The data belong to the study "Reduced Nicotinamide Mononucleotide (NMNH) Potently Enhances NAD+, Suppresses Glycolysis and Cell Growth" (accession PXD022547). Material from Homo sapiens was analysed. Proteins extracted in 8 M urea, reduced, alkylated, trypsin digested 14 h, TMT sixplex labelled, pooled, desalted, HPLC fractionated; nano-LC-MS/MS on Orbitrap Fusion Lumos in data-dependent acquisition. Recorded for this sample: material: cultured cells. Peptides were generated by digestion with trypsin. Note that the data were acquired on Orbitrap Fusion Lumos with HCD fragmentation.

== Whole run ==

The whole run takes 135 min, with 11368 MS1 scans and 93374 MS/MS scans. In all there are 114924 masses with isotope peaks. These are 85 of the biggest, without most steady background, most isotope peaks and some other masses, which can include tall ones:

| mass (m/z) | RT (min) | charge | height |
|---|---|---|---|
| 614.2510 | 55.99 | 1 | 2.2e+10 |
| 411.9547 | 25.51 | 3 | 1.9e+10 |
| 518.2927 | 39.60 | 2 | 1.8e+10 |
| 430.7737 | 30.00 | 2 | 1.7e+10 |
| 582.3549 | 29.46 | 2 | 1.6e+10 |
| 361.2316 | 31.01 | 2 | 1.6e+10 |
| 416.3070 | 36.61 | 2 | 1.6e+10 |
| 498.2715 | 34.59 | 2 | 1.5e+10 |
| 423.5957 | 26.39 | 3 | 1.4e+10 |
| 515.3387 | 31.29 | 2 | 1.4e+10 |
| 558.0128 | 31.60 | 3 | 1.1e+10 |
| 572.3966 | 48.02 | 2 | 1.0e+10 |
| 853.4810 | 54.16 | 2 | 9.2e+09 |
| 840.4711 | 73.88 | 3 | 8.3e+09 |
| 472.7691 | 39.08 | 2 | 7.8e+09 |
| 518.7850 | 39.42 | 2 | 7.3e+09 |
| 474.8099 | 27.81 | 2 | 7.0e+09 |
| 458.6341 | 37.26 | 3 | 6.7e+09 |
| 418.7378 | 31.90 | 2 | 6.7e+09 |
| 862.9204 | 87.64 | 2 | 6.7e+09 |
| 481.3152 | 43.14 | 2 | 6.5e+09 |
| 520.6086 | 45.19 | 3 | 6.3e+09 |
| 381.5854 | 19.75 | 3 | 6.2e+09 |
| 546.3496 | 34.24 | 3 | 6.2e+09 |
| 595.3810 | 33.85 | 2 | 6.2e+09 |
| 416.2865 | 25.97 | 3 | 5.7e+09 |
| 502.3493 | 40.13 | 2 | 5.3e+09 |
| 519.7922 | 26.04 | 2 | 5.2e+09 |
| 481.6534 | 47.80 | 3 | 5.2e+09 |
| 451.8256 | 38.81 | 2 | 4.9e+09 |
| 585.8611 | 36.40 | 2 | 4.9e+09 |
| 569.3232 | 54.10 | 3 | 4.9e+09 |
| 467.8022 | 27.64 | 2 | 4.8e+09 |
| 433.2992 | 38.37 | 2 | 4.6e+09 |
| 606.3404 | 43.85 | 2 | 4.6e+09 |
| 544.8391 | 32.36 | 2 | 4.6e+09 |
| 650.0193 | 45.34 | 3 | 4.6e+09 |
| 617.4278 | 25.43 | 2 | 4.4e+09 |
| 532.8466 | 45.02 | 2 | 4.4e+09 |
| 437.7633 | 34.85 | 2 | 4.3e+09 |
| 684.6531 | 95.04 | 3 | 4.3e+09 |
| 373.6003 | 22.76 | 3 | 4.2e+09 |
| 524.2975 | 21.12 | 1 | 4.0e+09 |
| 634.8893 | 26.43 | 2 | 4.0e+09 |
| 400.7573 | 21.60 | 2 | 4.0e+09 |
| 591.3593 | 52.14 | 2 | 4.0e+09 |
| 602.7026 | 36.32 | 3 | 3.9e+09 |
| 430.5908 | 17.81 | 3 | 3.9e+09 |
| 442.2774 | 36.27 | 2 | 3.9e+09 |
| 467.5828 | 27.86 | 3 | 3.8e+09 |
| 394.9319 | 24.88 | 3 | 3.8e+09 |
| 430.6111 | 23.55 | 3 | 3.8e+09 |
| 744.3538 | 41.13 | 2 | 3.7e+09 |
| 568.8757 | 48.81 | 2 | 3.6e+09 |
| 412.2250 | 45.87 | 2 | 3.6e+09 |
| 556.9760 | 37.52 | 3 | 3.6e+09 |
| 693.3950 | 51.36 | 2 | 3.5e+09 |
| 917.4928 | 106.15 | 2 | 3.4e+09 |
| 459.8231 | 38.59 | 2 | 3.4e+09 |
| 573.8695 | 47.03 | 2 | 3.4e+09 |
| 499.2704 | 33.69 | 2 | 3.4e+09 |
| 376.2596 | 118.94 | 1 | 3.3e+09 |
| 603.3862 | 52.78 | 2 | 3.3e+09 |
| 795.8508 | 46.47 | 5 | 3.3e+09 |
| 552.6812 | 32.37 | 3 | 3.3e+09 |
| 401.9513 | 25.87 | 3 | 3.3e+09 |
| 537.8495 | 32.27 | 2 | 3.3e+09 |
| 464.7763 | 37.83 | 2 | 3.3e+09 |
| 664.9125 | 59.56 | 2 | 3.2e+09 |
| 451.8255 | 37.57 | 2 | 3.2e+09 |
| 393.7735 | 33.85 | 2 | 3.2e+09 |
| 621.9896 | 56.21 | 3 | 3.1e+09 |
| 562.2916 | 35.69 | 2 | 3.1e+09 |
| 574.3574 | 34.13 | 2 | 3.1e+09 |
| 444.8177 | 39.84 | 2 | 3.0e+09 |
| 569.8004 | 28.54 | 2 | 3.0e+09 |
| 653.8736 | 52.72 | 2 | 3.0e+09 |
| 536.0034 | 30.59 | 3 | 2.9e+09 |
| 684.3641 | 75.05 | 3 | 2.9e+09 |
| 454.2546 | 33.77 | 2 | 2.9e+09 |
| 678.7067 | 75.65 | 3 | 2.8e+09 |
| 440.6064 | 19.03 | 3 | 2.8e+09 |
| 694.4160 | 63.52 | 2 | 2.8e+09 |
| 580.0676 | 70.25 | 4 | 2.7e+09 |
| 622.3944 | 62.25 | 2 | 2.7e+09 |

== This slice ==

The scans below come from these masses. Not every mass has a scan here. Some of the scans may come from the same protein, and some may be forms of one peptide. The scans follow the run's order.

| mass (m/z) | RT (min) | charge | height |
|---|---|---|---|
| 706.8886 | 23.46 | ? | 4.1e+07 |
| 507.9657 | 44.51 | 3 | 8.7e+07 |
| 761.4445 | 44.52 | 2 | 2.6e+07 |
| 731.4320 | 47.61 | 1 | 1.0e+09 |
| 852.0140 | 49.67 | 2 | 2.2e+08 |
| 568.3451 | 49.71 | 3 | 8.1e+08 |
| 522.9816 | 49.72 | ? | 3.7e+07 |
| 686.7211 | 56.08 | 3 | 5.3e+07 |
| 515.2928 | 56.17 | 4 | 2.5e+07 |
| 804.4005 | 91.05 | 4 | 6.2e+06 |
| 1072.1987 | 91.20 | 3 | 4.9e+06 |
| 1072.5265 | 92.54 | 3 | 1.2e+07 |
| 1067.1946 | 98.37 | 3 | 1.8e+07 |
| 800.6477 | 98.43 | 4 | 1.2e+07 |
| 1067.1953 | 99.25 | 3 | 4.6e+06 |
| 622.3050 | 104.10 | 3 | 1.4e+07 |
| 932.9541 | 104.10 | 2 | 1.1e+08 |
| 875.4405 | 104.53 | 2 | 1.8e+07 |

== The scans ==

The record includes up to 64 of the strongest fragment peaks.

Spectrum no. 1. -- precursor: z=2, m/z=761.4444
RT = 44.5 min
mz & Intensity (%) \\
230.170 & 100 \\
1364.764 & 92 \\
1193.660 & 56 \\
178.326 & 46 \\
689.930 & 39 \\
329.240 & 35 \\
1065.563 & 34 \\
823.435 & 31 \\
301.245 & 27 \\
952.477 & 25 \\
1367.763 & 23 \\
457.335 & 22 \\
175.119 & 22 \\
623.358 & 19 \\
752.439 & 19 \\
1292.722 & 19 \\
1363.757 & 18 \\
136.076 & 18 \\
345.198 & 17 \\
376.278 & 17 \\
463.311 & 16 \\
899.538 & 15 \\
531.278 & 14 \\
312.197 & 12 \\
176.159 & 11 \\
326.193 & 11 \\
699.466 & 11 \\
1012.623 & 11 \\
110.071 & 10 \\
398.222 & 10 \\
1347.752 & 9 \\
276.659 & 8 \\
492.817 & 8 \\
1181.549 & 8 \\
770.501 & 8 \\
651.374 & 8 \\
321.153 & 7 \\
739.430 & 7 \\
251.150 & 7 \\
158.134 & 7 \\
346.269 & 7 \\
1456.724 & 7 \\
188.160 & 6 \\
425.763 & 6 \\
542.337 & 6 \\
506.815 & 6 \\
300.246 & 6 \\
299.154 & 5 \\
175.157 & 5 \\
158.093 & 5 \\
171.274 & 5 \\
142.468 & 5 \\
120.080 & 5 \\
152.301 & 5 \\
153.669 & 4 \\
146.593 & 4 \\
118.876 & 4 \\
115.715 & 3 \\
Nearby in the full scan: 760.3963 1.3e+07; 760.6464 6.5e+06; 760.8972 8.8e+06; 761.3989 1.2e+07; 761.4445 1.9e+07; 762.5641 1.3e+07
Top hit: VK(tmt)LEAEIATYR
Confidence in the match: 99%
Source protein: Keratin, type I cytoskeletal 18 (KRT18, P05783) (or a close relative)
What each peak is: y1 at 175.119, y5 at 623.358, y7 at 823.435, y8 at 952.477, y9 at 1065.563, b2 at 457.335, b4 at 699.466, b5 at 770.501, b6 at 899.538, b7 at 1012.623, b7++ at 506.815, b8++ at 542.337, b10 at 1347.752, y1-NH3 at 158.093, y2-NH3 at 321.153, precursor-H2O++ at 752.439, Y immonium at 136.076, tag ion at 230.170

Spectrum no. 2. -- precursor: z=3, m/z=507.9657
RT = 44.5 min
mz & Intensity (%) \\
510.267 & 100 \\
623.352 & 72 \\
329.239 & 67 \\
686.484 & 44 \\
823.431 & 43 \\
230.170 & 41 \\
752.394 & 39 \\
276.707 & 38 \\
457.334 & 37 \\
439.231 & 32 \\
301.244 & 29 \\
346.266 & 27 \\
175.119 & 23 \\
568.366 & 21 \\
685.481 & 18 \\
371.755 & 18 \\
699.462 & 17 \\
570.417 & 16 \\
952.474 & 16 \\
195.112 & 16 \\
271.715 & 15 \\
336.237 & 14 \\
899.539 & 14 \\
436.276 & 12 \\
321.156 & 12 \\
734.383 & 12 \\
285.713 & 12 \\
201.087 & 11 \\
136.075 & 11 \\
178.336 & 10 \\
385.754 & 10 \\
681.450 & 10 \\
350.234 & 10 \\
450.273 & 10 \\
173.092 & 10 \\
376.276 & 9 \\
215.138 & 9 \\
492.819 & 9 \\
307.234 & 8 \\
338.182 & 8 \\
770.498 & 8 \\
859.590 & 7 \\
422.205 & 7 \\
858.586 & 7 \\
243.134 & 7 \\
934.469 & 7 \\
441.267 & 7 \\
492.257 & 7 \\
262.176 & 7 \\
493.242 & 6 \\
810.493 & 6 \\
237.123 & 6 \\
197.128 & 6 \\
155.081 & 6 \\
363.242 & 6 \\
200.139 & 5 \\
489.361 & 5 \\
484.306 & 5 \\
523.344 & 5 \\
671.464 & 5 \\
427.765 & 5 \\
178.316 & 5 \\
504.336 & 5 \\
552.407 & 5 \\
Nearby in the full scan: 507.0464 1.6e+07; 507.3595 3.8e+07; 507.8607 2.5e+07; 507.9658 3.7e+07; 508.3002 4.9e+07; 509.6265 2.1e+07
The same neutral mass as scan 1, in a different charge state and at about the same time. The peaks in common include scan 1's b2, b4, b5, b6, y1, y5, y7 and y8.
Top hit: VK(tmt)LEAEIATYR
Confidence in the match: 99%
Source protein: Keratin, type I cytoskeletal 18 (KRT18, P05783) (or a close relative)
What each peak is: y1 at 175.119, y2 at 338.182, y3 at 439.231, y4 at 510.267, y5 at 623.352, y6 at 752.394, y7 at 823.431, y8 at 952.474, b2 at 457.334, b3 at 570.417, b3++ at 285.713, b4 at 699.462, b4++ at 350.234, b5 at 770.498, b5++ at 385.754, b6 at 899.539, b6++ at 450.273, y2-NH3 at 321.156, y3-NH3 at 422.205, y4-H2O at 492.257, y4-NH3 at 493.242, y6-H2O at 734.383, y8-H2O at 934.469, b3-H2O at 552.407, b3-H2O++ at 276.707, b4-H2O at 681.450, b6-H2O++ at 441.267, a4 at 671.464, internal AT-H2O at 155.081, internal AT at 173.092, internal EA at 201.087, internal LE-CO at 215.138, internal LE at 243.134, Y immonium at 136.075, tag ion at 230.170

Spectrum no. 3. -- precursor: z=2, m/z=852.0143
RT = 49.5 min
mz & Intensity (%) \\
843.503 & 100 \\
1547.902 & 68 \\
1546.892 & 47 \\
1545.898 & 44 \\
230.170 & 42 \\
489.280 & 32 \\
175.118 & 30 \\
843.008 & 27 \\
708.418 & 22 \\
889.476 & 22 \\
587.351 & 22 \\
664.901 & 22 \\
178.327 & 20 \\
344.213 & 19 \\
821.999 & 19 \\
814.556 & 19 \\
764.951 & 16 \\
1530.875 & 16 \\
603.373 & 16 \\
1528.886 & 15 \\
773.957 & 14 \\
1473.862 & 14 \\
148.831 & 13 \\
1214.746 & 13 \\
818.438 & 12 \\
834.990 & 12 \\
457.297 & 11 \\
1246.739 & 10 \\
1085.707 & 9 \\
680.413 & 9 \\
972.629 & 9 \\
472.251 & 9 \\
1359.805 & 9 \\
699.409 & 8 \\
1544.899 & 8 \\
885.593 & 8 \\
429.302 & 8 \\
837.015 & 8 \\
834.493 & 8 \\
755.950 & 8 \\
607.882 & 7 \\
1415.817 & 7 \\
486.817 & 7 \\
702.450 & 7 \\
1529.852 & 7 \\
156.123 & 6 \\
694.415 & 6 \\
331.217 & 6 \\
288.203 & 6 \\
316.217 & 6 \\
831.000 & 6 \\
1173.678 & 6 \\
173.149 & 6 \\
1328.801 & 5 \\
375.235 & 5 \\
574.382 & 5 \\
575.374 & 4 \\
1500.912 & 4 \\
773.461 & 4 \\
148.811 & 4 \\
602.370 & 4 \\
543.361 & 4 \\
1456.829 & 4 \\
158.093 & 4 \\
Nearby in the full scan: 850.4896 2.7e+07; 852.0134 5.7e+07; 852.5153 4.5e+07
Top hit: (tmt)-NLK(tmt)ASLENSLR
Confidence in the match: 99%
Source protein: Keratin, type I cytoskeletal 18 (KRT18, P05783) (or a close relative)
What each peak is: y1 at 175.118, y2 at 288.203, y3 at 375.235, y4 at 489.280, y7 at 818.438, y8 at 889.476, y9 at 1246.739, y10 at 1359.805, y10++ at 680.413, b1 at 344.213, b2 at 457.297, b3 at 814.556, b4 at 885.593, b5 at 972.629, b5++ at 486.817, b6 at 1085.707, b6++ at 543.361, b7 at 1214.746, b7++ at 607.882, b8 at 1328.801, b8++ at 664.901, b9 at 1415.817, b9++ at 708.418, b10++ at 764.951, y1-NH3 at 158.093, y4-NH3 at 472.251, b9-H2O++ at 699.409, b10-H2O++ at 755.950, a1 at 316.217, a2 at 429.302, precursor-H2O++ at 843.008, precursor-NH3++ at 843.503, tag ion at 230.170

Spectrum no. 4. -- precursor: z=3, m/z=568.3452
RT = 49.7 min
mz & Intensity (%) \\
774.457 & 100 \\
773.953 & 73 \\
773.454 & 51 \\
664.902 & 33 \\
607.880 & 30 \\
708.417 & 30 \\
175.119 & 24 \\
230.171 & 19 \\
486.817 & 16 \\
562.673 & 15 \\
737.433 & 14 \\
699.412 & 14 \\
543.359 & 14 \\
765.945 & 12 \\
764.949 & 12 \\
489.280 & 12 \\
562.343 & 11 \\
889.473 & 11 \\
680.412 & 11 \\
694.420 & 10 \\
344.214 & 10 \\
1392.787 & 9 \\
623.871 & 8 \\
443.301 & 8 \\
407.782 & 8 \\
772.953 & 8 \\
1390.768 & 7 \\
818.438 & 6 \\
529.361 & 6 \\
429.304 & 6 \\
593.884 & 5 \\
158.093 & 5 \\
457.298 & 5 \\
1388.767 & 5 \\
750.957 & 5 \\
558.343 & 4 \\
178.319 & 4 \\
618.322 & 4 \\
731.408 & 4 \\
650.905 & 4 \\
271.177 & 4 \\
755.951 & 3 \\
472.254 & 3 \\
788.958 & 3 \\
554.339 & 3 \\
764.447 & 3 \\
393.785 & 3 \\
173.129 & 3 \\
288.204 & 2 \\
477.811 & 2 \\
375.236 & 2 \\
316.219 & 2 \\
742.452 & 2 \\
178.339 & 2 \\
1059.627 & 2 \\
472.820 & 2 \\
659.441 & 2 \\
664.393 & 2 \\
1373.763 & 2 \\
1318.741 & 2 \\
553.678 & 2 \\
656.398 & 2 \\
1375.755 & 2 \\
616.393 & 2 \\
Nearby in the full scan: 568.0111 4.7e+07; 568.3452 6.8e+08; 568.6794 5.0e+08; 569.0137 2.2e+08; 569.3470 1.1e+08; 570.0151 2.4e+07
Same neutral mass as scan 3, in a different charge state and at about the same time. Shared peaks include scan 3's b9++, y1, y2, y3, y4, y7, y8 and y10++.
Top hit: (tmt)-NLK(tmt)ASLENSLR
Confidence in the match: 99%
Source protein: Keratin, type I cytoskeletal 18 (KRT18, P05783) (or a close relative)
What each peak is: y1 at 175.119, y2 at 288.204, y3 at 375.236, y4 at 489.280, y5 at 618.322, y6 at 731.408, y7 at 818.438, y8 at 889.473, y9++ at 623.871, y10++ at 680.412, b1 at 344.214, b2 at 457.298, b3++ at 407.782, b4++ at 443.301, b5++ at 486.817, b6++ at 543.359, b7++ at 607.880, b8++ at 664.902, b9++ at 708.417, y1-NH3 at 158.093, y2-NH3 at 271.177, y4-NH3 at 472.254, b5-H2O++ at 477.811, b9-H2O++ at 699.412, b10-H2O++ at 755.951, a1 at 316.219, a2 at 429.304, precursor-H2O+++ at 562.343, precursor-NH3+++ at 562.673, tag ion at 230.171

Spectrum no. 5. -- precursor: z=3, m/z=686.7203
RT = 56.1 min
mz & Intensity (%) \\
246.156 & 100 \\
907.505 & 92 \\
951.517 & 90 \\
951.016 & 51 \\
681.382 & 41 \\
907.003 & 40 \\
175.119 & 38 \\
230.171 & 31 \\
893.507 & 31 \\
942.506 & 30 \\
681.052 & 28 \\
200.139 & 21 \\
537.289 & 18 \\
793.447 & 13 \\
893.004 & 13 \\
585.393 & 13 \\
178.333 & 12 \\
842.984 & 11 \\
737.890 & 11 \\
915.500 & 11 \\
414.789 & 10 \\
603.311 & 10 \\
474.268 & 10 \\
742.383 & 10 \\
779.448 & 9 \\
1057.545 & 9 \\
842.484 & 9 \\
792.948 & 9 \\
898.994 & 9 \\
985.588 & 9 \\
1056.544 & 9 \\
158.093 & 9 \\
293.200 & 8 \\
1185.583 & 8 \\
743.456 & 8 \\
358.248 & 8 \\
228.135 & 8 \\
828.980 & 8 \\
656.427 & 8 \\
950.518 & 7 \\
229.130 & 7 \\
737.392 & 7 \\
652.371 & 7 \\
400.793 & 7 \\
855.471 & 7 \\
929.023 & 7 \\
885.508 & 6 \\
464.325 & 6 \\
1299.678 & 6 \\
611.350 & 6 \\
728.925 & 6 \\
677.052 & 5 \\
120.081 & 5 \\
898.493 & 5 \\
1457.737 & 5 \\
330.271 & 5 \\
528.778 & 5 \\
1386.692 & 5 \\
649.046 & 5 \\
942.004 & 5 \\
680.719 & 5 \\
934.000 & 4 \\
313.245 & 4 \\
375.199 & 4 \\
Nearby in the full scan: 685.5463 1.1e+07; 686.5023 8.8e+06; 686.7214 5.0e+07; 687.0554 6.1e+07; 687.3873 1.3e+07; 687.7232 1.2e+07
Top hit: NLK(tmt)ASLENSLREVEAR
Confidence in the match: 99%
Source protein: Keratin, type I cytoskeletal 18 (KRT18, P05783) (or a close relative)
What each peak is: y1 at 175.119, y2 at 246.156, y3 at 375.199, y4 at 474.268, y5 at 603.311, y9++ at 537.289, y13++ at 737.392, b2 at 228.135, b3 at 585.393, b3++ at 293.200, b4 at 656.427, b5 at 743.456, b7 at 985.588, b12++ at 792.948, b13++ at 842.484, b14++ at 907.003, y1-NH3 at 158.093, y2-NH3 at 229.130, y6-NH3 at 742.383, y7-NH3 at 855.471, y9-NH3 at 1056.544, y9-NH3++ at 528.778, y10-NH3 at 1185.583, y14-NH3++ at 907.505, b14-NH3++ at 898.493, a2 at 200.139, precursor-H2O+++ at 680.719, precursor-NH3+++ at 681.052, tag ion at 230.171, precursor-NH3+++ iso1 at 681.382, y13++ iso1 at 737.890, b12++ iso1 at 793.447, b13++ iso1 at 842.984, b14-NH3++ iso1 at 898.994, y9-NH3 iso1 at 1057.545

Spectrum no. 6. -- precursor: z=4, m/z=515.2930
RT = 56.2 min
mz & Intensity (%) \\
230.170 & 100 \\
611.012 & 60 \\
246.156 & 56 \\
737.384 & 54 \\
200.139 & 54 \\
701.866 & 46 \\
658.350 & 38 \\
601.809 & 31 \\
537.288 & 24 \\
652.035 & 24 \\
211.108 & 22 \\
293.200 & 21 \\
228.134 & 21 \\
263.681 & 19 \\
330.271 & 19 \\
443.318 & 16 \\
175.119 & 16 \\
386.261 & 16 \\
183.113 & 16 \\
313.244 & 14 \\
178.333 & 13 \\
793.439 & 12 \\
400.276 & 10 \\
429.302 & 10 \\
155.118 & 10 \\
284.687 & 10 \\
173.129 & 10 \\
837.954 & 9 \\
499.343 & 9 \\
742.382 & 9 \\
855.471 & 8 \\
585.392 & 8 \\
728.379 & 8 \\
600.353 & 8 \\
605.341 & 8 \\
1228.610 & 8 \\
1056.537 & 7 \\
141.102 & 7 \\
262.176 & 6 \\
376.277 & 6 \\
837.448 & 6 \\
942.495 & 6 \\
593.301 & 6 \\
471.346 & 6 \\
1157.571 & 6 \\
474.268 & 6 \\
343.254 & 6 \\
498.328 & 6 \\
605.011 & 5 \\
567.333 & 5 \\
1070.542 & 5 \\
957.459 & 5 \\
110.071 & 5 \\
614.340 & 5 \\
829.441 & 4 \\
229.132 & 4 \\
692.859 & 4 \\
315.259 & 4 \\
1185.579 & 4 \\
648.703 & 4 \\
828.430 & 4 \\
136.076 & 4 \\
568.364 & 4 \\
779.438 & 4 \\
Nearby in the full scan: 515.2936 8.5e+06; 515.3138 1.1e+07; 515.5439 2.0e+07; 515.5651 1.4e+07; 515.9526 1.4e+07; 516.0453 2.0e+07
Same neutral mass as scan 5, in a different charge state and at about the same time. Recurring here: that scan's b2, b3, b3++, y1, y2, y4, y9++ and y13++.
Top hit: NLK(tmt)ASLENSLREVEAR
Confidence in the match: 99%
Source protein: Keratin, type I cytoskeletal 18 (KRT18, P05783) (or a close relative)
What each peak is: y1 at 175.119, y2 at 246.156, y4 at 474.268, y9++ at 537.288, y10++ at 601.809, y11++ at 658.350, y12++ at 701.866, y13++ at 737.384, y14+++ at 611.012, y15+++ at 648.703, b2 at 228.134, b3 at 585.392, b3++ at 293.200, b14+++ at 605.011, y2-NH3 at 229.132, y6-NH3 at 742.382, y7-NH3 at 855.471, y8-NH3 at 942.495, y9-NH3 at 1056.537, y10-NH3 at 1185.579, y10-NH3++ at 593.301, y12-H2O++ at 692.859, y13-H2O++ at 728.379, b2-NH3 at 211.108, b3-NH3 at 568.364, b3-NH3++ at 284.687, a2 at 200.139, internal K(tmt)A at 429.302, internal LK(tmt) at 471.346, tag ion at 230.170, b14+++ iso1 at 605.341

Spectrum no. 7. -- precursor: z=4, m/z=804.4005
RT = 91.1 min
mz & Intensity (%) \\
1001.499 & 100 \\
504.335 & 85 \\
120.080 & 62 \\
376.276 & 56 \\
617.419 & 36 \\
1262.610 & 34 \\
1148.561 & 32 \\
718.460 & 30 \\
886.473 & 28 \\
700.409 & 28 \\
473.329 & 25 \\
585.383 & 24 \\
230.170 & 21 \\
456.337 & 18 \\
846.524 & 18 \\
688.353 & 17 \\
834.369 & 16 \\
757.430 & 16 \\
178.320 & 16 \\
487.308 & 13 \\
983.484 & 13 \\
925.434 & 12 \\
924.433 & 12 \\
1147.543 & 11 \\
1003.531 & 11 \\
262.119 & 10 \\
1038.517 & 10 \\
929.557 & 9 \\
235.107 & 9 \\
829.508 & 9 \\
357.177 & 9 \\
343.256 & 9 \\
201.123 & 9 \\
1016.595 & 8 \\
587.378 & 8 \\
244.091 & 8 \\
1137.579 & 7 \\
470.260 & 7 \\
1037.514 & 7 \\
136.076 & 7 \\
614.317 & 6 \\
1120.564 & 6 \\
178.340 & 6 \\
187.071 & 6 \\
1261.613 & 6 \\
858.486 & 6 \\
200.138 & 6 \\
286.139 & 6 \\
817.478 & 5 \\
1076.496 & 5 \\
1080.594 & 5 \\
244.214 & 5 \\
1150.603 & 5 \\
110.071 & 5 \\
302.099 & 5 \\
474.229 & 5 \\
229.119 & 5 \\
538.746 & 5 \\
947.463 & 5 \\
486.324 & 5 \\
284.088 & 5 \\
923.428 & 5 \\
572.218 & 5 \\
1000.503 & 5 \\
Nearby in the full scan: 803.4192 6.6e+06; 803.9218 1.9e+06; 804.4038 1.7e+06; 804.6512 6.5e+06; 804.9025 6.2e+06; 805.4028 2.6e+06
Top hit: (tmt)-LLEDGEDFNLGDALDSSNSM(ox)QTIQK(tmt)
Confidence in the match: 99%
Source protein: Keratin, type I cytoskeletal 18 (KRT18, P05783) (or a close relative)
What each peak is: y1 at 376.276, y2 at 504.335, y3 at 617.419, y4 at 718.460, y5 at 846.524, y7 at 1080.594, b1 at 343.256, b2 at 456.337, b3 at 585.383, b4 at 700.409, b5 at 757.430, b6 at 886.473, b7 at 1001.499, b8 at 1148.561, b9 at 1262.610, y2-H2O at 486.324, y2-NH3 at 487.308, y6-CH4SO at 929.557, y7-CH4SO at 1016.595, b7-H2O at 983.484, internal GE at 187.071, internal LD-CO at 201.123, internal LD at 229.119, internal GDA at 244.091, internal FN at 262.119, internal EDG-H2O at 284.088, internal LGD at 286.139, internal EDG at 302.099, internal LGDA at 357.177, F immonium at 120.080, tag ion at 230.170

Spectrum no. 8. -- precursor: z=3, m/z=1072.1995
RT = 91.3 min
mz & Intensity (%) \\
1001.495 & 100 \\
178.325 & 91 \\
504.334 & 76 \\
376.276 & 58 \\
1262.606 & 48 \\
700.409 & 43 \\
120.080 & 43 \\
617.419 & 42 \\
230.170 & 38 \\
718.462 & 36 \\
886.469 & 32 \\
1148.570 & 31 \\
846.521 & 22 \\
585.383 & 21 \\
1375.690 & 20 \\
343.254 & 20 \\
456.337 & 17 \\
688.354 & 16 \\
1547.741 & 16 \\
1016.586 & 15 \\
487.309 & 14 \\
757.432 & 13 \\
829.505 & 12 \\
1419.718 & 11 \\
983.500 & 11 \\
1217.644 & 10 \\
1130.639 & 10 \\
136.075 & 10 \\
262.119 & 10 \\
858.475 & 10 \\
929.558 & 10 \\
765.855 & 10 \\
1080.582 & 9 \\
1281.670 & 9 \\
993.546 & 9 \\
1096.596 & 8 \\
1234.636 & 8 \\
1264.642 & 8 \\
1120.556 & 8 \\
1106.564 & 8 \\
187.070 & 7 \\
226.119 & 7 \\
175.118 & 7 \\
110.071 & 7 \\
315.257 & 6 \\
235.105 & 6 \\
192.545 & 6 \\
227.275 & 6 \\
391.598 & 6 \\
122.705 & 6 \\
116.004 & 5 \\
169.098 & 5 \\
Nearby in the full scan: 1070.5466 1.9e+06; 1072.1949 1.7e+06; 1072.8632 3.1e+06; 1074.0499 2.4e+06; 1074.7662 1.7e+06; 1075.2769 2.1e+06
The same neutral mass as scan 7, in a different charge state and at about the same time. Shared peaks include that scan's b8, b9, y1, y2, y3, y4, y5 and y7.
Top hit: (tmt)-LLEDGEDFNLGDALDSSNSM(ox)QTIQK(tmt)
Confidence in the match: 99%
Source protein: Keratin, type I cytoskeletal 18 (KRT18, P05783) (or a close relative)
What each peak is: y1 at 376.276, y2 at 504.334, y3 at 617.419, y4 at 718.462, y5 at 846.521, y6 at 993.546, y7 at 1080.582, y9 at 1281.670, b1 at 343.254, b2 at 456.337, b3 at 585.383, b4 at 700.409, b5 at 757.432, b6 at 886.469, b7 at 1001.495, b8 at 1148.570, b9 at 1262.606, b10 at 1375.690, b12 at 1547.741, y2-NH3 at 487.309, y5-NH3 at 829.505, y6-CH4SO at 929.558, y7-CH4SO at 1016.586, y8-CH4SO at 1130.639, y9-NH3 at 1264.642, y11-CH4SO at 1419.718, b7-H2O at 983.500, a1 at 315.257, a6 at 858.475, internal GE at 187.070, internal FN at 262.119, F immonium at 120.080, tag ion at 230.170

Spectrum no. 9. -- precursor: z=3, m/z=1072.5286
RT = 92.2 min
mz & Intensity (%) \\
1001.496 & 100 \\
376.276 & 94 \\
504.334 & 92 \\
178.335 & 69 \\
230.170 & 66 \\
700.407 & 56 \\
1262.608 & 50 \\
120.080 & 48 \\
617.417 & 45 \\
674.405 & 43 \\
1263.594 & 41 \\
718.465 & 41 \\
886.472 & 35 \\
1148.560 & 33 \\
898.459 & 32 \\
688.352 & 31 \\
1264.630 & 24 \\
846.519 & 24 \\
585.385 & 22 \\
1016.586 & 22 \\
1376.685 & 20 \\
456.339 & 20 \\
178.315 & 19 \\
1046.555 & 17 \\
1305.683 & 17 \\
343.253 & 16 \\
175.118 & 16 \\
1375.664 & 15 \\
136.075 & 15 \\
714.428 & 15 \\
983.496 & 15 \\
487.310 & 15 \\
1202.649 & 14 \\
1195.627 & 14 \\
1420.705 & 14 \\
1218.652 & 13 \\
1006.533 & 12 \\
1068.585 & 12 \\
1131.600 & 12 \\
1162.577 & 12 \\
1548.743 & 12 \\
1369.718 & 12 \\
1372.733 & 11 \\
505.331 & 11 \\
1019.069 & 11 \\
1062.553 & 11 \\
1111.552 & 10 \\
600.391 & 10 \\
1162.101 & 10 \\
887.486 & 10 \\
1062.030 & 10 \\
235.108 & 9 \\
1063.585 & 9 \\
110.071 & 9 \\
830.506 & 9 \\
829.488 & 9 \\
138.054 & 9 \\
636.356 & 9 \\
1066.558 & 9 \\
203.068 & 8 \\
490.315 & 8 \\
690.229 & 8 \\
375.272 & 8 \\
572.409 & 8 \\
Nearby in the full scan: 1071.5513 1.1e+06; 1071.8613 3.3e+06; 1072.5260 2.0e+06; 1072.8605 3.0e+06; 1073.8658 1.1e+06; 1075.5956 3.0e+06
Against scan 8, this peptide measures about 0.99 Da heavier. Shared peaks include scan 8's b7, b8, b9, y1, y2, y3, y4 and y5.
Top hit: (tmt)-LLEDGEDFNLGDALDSSN(deam)SM(ox)QTIQK(tmt)
Confidence in the match: 60%
Runners-up: (tmt)-LLEDGEDFN(deam)LGDALDSSNSM(ox)QTIQK(tmt) (30%)
Source protein: Keratin, type I cytoskeletal 18 (KRT18, P05783) (or a close relative)
What each peak is (top candidate): y1 at 376.276, y2 at 504.334, y3 at 617.417, y4 at 718.465, y5 at 846.519, y8 at 1195.627, b1 at 343.253, b2 at 456.339, b3 at 585.385, b4 at 700.407, b6 at 886.472, b7 at 1001.496, b8 at 1148.560, b9 at 1262.608, y2-NH3 at 487.310, y3-NH3 at 600.391, y7-CH4SO at 1016.586, y9-CH4SO at 1218.652, y9-H2O at 1264.630, y10-CH4SO at 1305.683, y11-CH4SO at 1420.705, b7-H2O at 983.496, internal DS at 203.068, F immonium at 120.080, tag ion at 230.170

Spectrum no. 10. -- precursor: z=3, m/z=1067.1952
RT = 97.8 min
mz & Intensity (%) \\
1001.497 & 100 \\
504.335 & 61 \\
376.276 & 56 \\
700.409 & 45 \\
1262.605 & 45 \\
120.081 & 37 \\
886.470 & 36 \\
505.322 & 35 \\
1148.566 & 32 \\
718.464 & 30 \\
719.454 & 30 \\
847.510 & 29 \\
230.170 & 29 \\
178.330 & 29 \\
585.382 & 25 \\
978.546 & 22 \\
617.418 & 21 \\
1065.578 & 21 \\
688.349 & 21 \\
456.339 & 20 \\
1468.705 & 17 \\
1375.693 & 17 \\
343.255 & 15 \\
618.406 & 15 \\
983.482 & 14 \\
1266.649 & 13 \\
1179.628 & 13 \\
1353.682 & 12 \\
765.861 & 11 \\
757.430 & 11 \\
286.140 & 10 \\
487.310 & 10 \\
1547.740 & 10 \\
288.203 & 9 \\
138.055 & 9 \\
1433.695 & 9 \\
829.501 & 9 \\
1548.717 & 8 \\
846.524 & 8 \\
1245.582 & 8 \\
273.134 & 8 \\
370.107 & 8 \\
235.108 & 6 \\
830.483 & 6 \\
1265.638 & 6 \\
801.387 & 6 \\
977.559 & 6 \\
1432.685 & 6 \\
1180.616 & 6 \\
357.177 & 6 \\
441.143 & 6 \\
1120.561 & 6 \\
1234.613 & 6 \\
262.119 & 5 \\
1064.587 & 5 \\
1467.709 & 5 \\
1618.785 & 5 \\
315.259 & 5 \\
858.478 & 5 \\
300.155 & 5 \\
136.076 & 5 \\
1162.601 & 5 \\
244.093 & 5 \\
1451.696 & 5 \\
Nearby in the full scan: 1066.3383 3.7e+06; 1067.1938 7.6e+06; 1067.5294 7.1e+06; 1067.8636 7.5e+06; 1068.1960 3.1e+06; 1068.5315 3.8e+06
Relative to scan 7, the neutral mass is about 15.01 Da lighter. Recurring here: scan 7's b6, b7, b8, b9, y1, y2, y3 and y4. Moved by the same mass: that scan's y7 to 1065.578.
Top hit: (tmt)-LLEDGEDFNLGDALDSSNSMQ(deam)TIQK(tmt)
Confidence in the match: 70%
Runners-up: (tmt)-LLEDGEDFNLGDALDSSNSMQTIQ(deam)K(tmt) (20%); (tmt)-LLEDGEDFNLGDALDSSN(deam)SMQTIQK(tmt) (5%)
Source protein: Keratin, type I cytoskeletal 18 (KRT18, P05783) (or a close relative)
What each peak is (top candidate): y1 at 376.276, y2 at 504.335, y3 at 617.418, y4 at 718.464, y5 at 847.510, y6 at 978.546, y7 at 1065.578, y8 at 1179.628, y9 at 1266.649, y10 at 1353.682, y11 at 1468.705, b1 at 343.255, b2 at 456.339, b3 at 585.382, b4 at 700.409, b5 at 757.430, b6 at 886.470, b7 at 1001.497, b8 at 1148.566, b9 at 1262.605, b10 at 1375.693, b12 at 1547.740, b13 at 1618.785, y2-NH3 at 487.310, y5-H2O at 829.501, y5-NH3 at 830.483, y8-NH3 at 1162.601, y11-NH3 at 1451.696, b7-H2O at 983.482, b9-NH3 at 1245.582, a1 at 315.259, a6 at 858.478, a9 at 1234.613, internal GDA at 244.093, internal FN at 262.119, internal LGD at 286.140, internal DAL at 300.155, internal LGDA at 357.177, F immonium at 120.081, tag ion at 230.170

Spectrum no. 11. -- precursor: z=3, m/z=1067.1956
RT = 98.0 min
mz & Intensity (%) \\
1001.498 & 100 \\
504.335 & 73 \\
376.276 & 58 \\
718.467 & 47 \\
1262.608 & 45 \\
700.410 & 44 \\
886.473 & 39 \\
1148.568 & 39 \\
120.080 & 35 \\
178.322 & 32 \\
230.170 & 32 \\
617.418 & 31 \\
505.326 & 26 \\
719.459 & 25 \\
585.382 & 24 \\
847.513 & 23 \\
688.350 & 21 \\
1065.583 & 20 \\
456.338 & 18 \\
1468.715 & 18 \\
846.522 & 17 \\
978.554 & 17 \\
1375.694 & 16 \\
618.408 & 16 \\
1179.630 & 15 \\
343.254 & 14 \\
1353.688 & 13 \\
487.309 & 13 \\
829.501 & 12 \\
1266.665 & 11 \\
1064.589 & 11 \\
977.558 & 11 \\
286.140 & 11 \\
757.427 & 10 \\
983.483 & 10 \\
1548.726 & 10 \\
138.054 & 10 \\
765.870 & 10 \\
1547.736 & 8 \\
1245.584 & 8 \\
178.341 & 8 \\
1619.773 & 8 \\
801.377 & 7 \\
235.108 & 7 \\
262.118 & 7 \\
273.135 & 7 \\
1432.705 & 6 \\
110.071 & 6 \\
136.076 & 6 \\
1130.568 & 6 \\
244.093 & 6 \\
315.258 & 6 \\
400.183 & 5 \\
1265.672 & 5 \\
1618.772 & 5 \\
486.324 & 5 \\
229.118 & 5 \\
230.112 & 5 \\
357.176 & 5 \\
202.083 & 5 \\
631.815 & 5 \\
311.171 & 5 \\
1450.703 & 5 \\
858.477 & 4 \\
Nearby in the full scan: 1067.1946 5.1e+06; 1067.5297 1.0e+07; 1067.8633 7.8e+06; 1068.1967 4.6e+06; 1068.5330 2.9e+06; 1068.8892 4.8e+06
Against scan 7, the neutral mass is about 15.01 Da lighter. Shared peaks include that scan's b6, b7, b8, b9, y1, y2, y3 and y4. Shifted by that mass: that scan's y7 to 1065.583.
Top hit: (tmt)-LLEDGEDFNLGDALDSSNSMQ(deam)TIQK(tmt)
Confidence in the match: 65%
Runners-up: (tmt)-LLEDGEDFNLGDALDSSN(deam)SMQTIQK(tmt) (30%)
Source protein: Keratin, type I cytoskeletal 18 (KRT18, P05783) (or a close relative)
What each peak is (top candidate): y1 at 376.276, y2 at 504.335, y3 at 617.418, y4 at 718.467, y5 at 847.513, y6 at 978.554, y7 at 1065.583, y8 at 1179.630, y9 at 1266.665, y10 at 1353.688, y11 at 1468.715, b1 at 343.254, b2 at 456.338, b3 at 585.382, b4 at 700.410, b5 at 757.427, b6 at 886.473, b7 at 1001.498, b8 at 1148.568, b9 at 1262.608, b10 at 1375.694, b11 at 1432.705, b12 at 1547.736, b13 at 1618.772, y2-H2O at 486.324, y2-NH3 at 487.309, y5-H2O at 829.501, y11-H2O at 1450.703, b7-H2O at 983.483, b8-H2O at 1130.568, b9-NH3 at 1245.584, a1 at 315.258, a6 at 858.477, internal SN at 202.083, internal LD at 229.118, internal GDA at 244.093, internal FN at 262.118, internal LGD at 286.140, internal LGDA at 357.176, internal NLGD at 400.183, F immonium at 120.080, tag ion at 230.170, b12 iso1 at 1548.726, b13 iso1 at 1619.773

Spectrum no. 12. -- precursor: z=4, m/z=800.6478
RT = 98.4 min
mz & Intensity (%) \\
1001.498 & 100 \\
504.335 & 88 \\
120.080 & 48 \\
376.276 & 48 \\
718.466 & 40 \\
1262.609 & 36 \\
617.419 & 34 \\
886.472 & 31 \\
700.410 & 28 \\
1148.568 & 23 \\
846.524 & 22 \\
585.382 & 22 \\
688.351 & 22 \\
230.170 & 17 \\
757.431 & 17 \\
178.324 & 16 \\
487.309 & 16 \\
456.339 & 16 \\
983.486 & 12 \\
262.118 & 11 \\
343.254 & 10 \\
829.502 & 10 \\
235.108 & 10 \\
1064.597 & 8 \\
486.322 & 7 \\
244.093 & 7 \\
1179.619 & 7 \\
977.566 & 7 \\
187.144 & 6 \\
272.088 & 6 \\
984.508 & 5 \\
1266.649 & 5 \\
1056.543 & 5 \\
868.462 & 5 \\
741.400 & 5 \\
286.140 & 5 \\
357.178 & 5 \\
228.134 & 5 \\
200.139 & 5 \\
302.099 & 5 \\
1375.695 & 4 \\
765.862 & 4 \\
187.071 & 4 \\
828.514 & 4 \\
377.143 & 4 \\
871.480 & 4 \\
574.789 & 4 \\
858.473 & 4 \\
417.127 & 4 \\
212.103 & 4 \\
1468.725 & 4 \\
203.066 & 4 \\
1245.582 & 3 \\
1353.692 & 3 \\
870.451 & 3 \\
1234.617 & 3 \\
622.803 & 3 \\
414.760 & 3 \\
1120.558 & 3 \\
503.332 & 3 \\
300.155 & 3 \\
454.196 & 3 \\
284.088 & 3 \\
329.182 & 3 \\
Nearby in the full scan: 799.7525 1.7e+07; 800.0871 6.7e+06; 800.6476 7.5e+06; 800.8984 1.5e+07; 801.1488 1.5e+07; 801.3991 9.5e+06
Relative to scan 7, the neutral mass is about 15.01 Da lighter. Shared peaks include scan 7's b7, b8, b9, y1, y2, y3, y4 and y5.
Top hit: (tmt)-LLEDGEDFNLGDALDSSN(deam)SMQTIQK(tmt)
Confidence in the match: 98%
Source protein: Keratin, type I cytoskeletal 18 (KRT18, P05783) (or a close relative)
What each peak is: y1 at 376.276, y2 at 504.335, y3 at 617.419, y4 at 718.466, y5 at 846.524, y6 at 977.566, y7 at 1064.597, y8 at 1179.619, y9 at 1266.649, y10 at 1353.692, y11 at 1468.725, b1 at 343.254, b2 at 456.339, b3 at 585.382, b4 at 700.410, b5 at 757.431, b6 at 886.472, b7 at 1001.498, b8 at 1148.568, b9 at 1262.609, b10 at 1375.695, y2-H2O at 486.322, y2-NH3 at 487.309, y5-H2O at 828.514, y5-NH3 at 829.502, y5-H2O++ at 414.760, b6-H2O at 868.462, b7-H2O at 983.486, b9-NH3 at 1245.582, a6 at 858.473, a9 at 1234.617, internal GE at 187.071, internal NL-CO at 200.139, internal DS at 203.066, internal NL at 228.134, internal GDA at 244.093, internal FN at 262.118, internal EDG-H2O at 284.088, internal LGD at 286.140, internal DAL at 300.155, internal EDG at 302.099, internal LGDA at 357.178, internal DFN at 377.143, internal DGED at 417.127, F immonium at 120.080, tag ion at 230.170

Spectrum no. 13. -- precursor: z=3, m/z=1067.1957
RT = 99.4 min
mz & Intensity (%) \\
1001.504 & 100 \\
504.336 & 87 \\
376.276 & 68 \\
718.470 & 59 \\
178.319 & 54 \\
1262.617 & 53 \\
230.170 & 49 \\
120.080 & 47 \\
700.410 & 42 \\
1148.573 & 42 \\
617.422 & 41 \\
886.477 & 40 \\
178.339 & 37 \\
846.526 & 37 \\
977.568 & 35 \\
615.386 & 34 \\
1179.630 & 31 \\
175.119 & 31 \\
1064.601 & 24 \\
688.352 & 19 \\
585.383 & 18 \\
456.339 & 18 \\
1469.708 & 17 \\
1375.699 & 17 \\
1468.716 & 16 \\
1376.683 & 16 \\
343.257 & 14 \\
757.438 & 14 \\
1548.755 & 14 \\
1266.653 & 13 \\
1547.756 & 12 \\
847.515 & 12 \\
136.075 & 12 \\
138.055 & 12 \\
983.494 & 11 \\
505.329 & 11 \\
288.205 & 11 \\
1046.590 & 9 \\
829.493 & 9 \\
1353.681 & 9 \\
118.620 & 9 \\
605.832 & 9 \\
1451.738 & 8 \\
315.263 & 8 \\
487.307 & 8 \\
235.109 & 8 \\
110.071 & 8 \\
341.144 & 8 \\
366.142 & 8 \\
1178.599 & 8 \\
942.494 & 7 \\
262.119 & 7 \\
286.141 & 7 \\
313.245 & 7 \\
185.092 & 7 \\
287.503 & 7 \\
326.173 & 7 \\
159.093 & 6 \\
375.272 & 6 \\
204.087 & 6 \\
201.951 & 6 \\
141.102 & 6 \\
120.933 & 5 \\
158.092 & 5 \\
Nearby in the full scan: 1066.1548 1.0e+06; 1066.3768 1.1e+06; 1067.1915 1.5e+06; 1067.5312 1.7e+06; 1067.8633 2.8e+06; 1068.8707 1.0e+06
The same neutral mass as scan 12, at another charge. Shared peaks include that scan's y4, y5, y6, y7, y8, y9, y10 and y11.
Top hit: (tmt)-LLEDGEDFNLGDALDSSN(deam)SMQTIQK(tmt)
Confidence in the match: 99%
Source protein: Keratin, type I cytoskeletal 18 (KRT18, P05783) (or a close relative)
What each peak is: y1 at 376.276, y2 at 504.336, y3 at 617.422, y4 at 718.470, y5 at 846.526, y6 at 977.568, y7 at 1064.601, y8 at 1179.630, y9 at 1266.653, y10 at 1353.681, y11 at 1468.716, b1 at 343.257, b2 at 456.339, b3 at 585.383, b4 at 700.410, b5 at 757.438, b6 at 886.477, b7 at 1001.504, b8 at 1148.573, b9 at 1262.617, b10 at 1375.699, b12 at 1547.756, y2-NH3 at 487.307, y5-NH3 at 829.493, y7-H2O at 1046.590, b7-H2O at 983.494, a1 at 315.263, internal FN at 262.119, internal LGD at 286.141, F immonium at 120.080, tag ion at 230.170, y11 iso1 at 1469.708, b12 iso1 at 1548.755

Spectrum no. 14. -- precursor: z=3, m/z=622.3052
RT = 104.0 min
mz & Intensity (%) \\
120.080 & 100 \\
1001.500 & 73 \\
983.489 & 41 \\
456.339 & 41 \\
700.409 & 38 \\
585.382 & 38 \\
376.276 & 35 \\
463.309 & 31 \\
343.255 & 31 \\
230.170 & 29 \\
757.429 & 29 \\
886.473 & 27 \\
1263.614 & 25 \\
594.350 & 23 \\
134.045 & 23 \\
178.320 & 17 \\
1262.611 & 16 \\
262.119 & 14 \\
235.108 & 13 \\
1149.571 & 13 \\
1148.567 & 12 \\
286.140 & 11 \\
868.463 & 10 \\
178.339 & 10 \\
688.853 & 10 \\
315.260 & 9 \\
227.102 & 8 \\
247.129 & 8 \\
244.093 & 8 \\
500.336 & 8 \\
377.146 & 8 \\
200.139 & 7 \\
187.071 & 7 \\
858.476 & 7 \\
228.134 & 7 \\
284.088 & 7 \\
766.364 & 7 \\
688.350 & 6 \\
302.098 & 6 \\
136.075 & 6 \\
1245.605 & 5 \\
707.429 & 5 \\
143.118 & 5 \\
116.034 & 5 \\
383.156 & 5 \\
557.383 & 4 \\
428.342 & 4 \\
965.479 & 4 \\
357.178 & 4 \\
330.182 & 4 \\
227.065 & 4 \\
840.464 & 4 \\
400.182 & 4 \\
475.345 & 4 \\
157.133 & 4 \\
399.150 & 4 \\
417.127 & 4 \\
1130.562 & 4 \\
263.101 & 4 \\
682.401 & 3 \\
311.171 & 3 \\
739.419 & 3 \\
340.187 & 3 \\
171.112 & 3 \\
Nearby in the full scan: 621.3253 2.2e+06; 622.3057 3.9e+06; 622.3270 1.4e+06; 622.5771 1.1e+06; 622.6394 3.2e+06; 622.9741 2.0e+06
Relative to scan 12, the neutral mass is about 1334.67 Da lighter. The peaks in common include that scan's b2, b3, b4, b5, b6, b7, b8 and b9.
Top hit: (tmt)-LLEDGEDFNLGDALD
Confidence in the match: 99%
Source protein: Keratin, type I cytoskeletal 18 (KRT18, P05783) (or a close relative)
What each peak is: y1 at 134.045, y2 at 247.129, b1 at 343.255, b2 at 456.339, b3 at 585.382, b4 at 700.409, b5 at 757.429, b6 at 886.473, b7 at 1001.500, b8 at 1148.567, b9 at 1262.611, y1-H2O at 116.034, b4-H2O at 682.401, b5-H2O at 739.419, b6-H2O at 868.463, b7-H2O at 983.489, b8-H2O at 1130.562, a1 at 315.260, a2 at 428.342, a3 at 557.383, a6 at 858.476, internal LG-CO at 143.118, internal LG at 171.112, internal GE at 187.071, internal NL-CO at 200.139, internal NL at 228.134, internal DF-CO at 235.108, internal GDA at 244.093, internal FN at 262.119, internal DF at 263.101, internal EDG-H2O at 284.088, internal LGD at 286.140, internal EDG at 302.098, internal LGDA at 357.178, internal DFN at 377.146, internal NLGD at 400.182, internal DGED at 417.127, F immonium at 120.080, tag ion at 230.170, b8 iso1 at 1149.571, b9 iso1 at 1263.614

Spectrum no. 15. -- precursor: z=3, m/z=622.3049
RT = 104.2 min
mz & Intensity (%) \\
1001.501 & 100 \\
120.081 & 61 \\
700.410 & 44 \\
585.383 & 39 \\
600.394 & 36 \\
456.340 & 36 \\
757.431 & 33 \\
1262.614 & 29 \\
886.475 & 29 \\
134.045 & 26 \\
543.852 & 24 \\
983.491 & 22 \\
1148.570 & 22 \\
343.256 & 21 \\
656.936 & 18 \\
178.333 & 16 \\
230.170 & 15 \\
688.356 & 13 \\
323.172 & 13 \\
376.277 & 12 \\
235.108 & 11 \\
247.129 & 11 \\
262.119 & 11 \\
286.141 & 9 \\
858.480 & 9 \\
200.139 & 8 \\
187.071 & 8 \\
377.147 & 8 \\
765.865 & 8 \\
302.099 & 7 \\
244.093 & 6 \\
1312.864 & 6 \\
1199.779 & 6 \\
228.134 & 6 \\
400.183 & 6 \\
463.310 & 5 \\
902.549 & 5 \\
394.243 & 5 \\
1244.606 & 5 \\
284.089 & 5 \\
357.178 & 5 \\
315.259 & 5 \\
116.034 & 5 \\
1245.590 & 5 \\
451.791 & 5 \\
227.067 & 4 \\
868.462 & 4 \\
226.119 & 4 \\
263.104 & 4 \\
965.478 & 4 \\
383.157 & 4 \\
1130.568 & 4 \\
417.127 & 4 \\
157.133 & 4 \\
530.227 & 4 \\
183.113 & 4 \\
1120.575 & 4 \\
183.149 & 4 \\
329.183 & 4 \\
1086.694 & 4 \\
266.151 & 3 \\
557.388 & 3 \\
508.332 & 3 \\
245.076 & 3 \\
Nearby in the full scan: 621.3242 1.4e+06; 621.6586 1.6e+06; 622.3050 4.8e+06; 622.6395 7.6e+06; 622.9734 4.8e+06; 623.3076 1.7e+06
Same precursor as scan 14 and at about the same time. Shared peaks include that scan's b4, b5, b6, b7, b8, b9, y1 and y2.
Top hit: (tmt)-LLEDGEDFNLGDALD
Confidence in the match: 99%
Source protein: Keratin, type I cytoskeletal 18 (KRT18, P05783) (or a close relative)
What each peak is: y1 at 134.045, y2 at 247.129, b1 at 343.256, b2 at 456.340, b3 at 585.383, b4 at 700.410, b5 at 757.431, b6 at 886.475, b7 at 1001.501, b8 at 1148.570, b9 at 1262.614, y1-H2O at 116.034, b6-H2O at 868.462, b7-H2O at 983.491, b8-H2O at 1130.568, b9-H2O at 1244.606, b9-NH3 at 1245.590, a1 at 315.259, a3 at 557.388, a6 at 858.480, a8 at 1120.575, internal GE at 187.071, internal NL-CO at 200.139, internal ED-H2O at 227.067, internal NL at 228.134, internal DF-CO at 235.108, internal GDA at 244.093, internal ED at 245.076, internal FN at 262.119, internal DF at 263.104, internal EDG-H2O at 284.089, internal LGD at 286.141, internal EDG at 302.099, internal LGDA at 357.178, internal DFN at 377.147, internal NLGD at 400.183, internal DGED at 417.127, F immonium at 120.081, tag ion at 230.170

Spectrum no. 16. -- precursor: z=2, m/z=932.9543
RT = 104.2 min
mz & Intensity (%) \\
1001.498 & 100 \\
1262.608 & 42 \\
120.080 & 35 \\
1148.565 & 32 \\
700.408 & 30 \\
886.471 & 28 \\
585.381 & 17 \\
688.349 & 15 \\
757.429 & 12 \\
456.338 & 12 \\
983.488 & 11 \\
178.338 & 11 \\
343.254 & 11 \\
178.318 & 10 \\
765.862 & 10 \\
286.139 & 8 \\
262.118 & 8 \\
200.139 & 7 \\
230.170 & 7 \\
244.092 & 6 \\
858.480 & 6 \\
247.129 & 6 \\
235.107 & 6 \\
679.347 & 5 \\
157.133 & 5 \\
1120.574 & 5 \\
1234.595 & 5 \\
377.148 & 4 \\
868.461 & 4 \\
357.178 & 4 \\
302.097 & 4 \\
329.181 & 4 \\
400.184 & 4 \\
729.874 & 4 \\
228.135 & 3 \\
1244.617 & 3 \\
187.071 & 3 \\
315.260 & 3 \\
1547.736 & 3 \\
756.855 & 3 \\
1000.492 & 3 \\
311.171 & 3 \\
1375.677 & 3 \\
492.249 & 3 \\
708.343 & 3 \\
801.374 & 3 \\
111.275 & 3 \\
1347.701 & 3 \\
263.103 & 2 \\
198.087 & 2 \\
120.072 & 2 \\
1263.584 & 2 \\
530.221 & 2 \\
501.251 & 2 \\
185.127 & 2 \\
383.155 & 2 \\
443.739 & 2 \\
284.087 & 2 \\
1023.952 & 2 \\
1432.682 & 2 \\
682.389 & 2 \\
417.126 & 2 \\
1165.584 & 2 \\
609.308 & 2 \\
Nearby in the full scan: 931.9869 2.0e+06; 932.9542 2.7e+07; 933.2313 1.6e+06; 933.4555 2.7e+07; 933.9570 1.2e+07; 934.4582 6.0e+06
Same neutral mass as scan 14, at another charge and at about the same time. Recurring here: scan 14's b3, b4, b5, b6, b7, b8, b9 and y2.
Top hit: (tmt)-LLEDGEDFNLGDALD
Confidence in the match: 99%
Source protein: Keratin, type I cytoskeletal 18 (KRT18, P05783) (or a close relative)
What each peak is: y2 at 247.129, b1 at 343.254, b2 at 456.338, b3 at 585.381, b4 at 700.408, b5 at 757.429, b6 at 886.471, b7 at 1001.498, b8 at 1148.565, b9 at 1262.608, b12 at 1547.736, b6-H2O at 868.461, b7-H2O at 983.488, a1 at 315.260, a6 at 858.480, a8 at 1120.574, internal AL-CO at 157.133, internal AL at 185.127, internal GE at 187.071, internal NL-CO at 200.139, internal NL at 228.135, internal DF-CO at 235.107, internal GDA at 244.092, internal FN at 262.118, internal DF at 263.103, internal EDG-H2O at 284.087, internal LGD at 286.139, internal EDG at 302.097, internal LGDA at 357.178, internal DFN at 377.148, internal NLGD at 400.184, internal DGED at 417.126, F immonium at 120.080, tag ion at 230.170

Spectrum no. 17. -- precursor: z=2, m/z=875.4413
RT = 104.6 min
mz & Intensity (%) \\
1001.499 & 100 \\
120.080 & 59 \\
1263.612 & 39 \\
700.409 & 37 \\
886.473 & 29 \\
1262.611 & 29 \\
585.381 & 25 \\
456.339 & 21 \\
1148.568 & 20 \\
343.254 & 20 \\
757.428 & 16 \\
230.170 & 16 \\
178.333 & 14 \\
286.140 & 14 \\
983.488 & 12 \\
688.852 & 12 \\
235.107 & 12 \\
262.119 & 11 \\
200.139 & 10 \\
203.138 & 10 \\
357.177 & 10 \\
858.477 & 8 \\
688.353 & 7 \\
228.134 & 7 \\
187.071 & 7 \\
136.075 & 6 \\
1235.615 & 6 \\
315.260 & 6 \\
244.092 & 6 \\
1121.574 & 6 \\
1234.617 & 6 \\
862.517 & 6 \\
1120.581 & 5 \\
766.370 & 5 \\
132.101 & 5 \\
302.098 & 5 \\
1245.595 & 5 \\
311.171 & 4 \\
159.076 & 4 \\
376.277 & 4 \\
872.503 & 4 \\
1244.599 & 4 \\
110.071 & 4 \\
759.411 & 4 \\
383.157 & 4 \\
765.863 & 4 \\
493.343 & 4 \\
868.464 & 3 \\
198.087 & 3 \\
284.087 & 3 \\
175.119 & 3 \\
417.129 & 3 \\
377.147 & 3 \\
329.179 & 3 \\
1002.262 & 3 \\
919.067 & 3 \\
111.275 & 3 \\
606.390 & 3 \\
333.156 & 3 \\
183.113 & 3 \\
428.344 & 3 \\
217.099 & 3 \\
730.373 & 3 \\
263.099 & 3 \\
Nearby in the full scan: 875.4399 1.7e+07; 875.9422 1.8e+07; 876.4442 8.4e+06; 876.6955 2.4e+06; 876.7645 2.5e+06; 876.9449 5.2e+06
Compared with scan 15, the neutral mass is about 115.02 Da lighter. Recurring here: that scan's b2, b3, b4, b5, b6, b7, b8 and b9. Shifted by that mass: scan 15's y2 to 132.101 (y1 here).
Top hit: (tmt)-LLEDGEDFNLGDAL
Confidence in the match: 99%
Source protein: Keratin, type I cytoskeletal 18 (KRT18, P05783) (or a close relative)
What each peak is: y1 at 132.101, y2 at 203.138, b1 at 343.254, b2 at 456.339, b3 at 585.381, b4 at 700.409, b5 at 757.428, b6 at 886.473, b7 at 1001.499, b8 at 1148.568, b9 at 1262.611, y4-H2O at 357.177, b6-H2O at 868.464, b7-H2O at 983.488, b9-H2O at 1244.599, b9-NH3 at 1245.595, a1 at 315.260, a2 at 428.344, a6 at 858.477, a9 at 1234.617, internal GE-CO at 159.076, internal GE at 187.071, internal NL-CO at 200.139, internal NL at 228.134, internal GDA at 244.092, internal FN at 262.119, internal EDG-H2O at 284.087, internal LGD at 286.140, internal EDG at 302.098, internal DFN at 377.147, internal DGED at 417.129, F immonium at 120.080, tag ion at 230.170, a9 iso1 at 1235.615, b9 iso1 at 1263.612

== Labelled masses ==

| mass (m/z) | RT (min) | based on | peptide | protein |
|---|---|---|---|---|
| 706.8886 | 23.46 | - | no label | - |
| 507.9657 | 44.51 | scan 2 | VK(tmt)LEAEIATYR | KRT18 (or a close relative) |
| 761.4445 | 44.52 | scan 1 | VK(tmt)LEAEIATYR | KRT18 (or a close relative) |
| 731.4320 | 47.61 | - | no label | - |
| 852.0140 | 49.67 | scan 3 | (tmt)-NLK(tmt)ASLENSLR | KRT18 (or a close relative) |
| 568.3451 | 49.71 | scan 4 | (tmt)-NLK(tmt)ASLENSLR | KRT18 (or a close relative) |
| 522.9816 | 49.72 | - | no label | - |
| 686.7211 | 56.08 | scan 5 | NLK(tmt)ASLENSLREVEAR | KRT18 (or a close relative) |
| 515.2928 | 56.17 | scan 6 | NLK(tmt)ASLENSLREVEAR | KRT18 (or a close relative) |
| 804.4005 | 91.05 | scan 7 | (tmt)-LLEDGEDFNLGDALDSSNSM(ox)QTIQK(tmt) | KRT18 (or a close relative) |
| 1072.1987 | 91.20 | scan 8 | (tmt)-LLEDGEDFNLGDALDSSNSM(ox)QTIQK(tmt) | KRT18 (or a close relative) |
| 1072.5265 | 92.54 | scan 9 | (tmt)-LLEDGEDFNLGDALDSSN(deam)SM(ox)QTIQK(tmt) (site uncertain) | KRT18 (or a close relative) |
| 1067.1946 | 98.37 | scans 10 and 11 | (tmt)-LLEDGEDFNLGDALDSSNSMQ(deam)TIQK(tmt) (site uncertain) | KRT18 (or a close relative) |
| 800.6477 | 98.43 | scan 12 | (tmt)-LLEDGEDFNLGDALDSSN(deam)SMQTIQK(tmt) | KRT18 (or a close relative) |
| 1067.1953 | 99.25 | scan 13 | (tmt)-LLEDGEDFNLGDALDSSN(deam)SMQTIQK(tmt) | KRT18 (or a close relative) |
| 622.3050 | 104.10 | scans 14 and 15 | (tmt)-LLEDGEDFNLGDALD | KRT18 (or a close relative) |
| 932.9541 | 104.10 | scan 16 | (tmt)-LLEDGEDFNLGDALD | KRT18 (or a close relative) |
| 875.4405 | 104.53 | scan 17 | (tmt)-LLEDGEDFNLGDAL | KRT18 (or a close relative) |

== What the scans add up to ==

- Scans 1, 2, 3, 4, 5, 6, 7, 8, 9, 10, 11, 12, 13, 14, 15, 16 and 17: 6 peptides of Keratin, type I cytoskeletal 18 (KRT18, P05783). These scans cover residues 315-330, 371-381 and 383-407 of its 430 residues.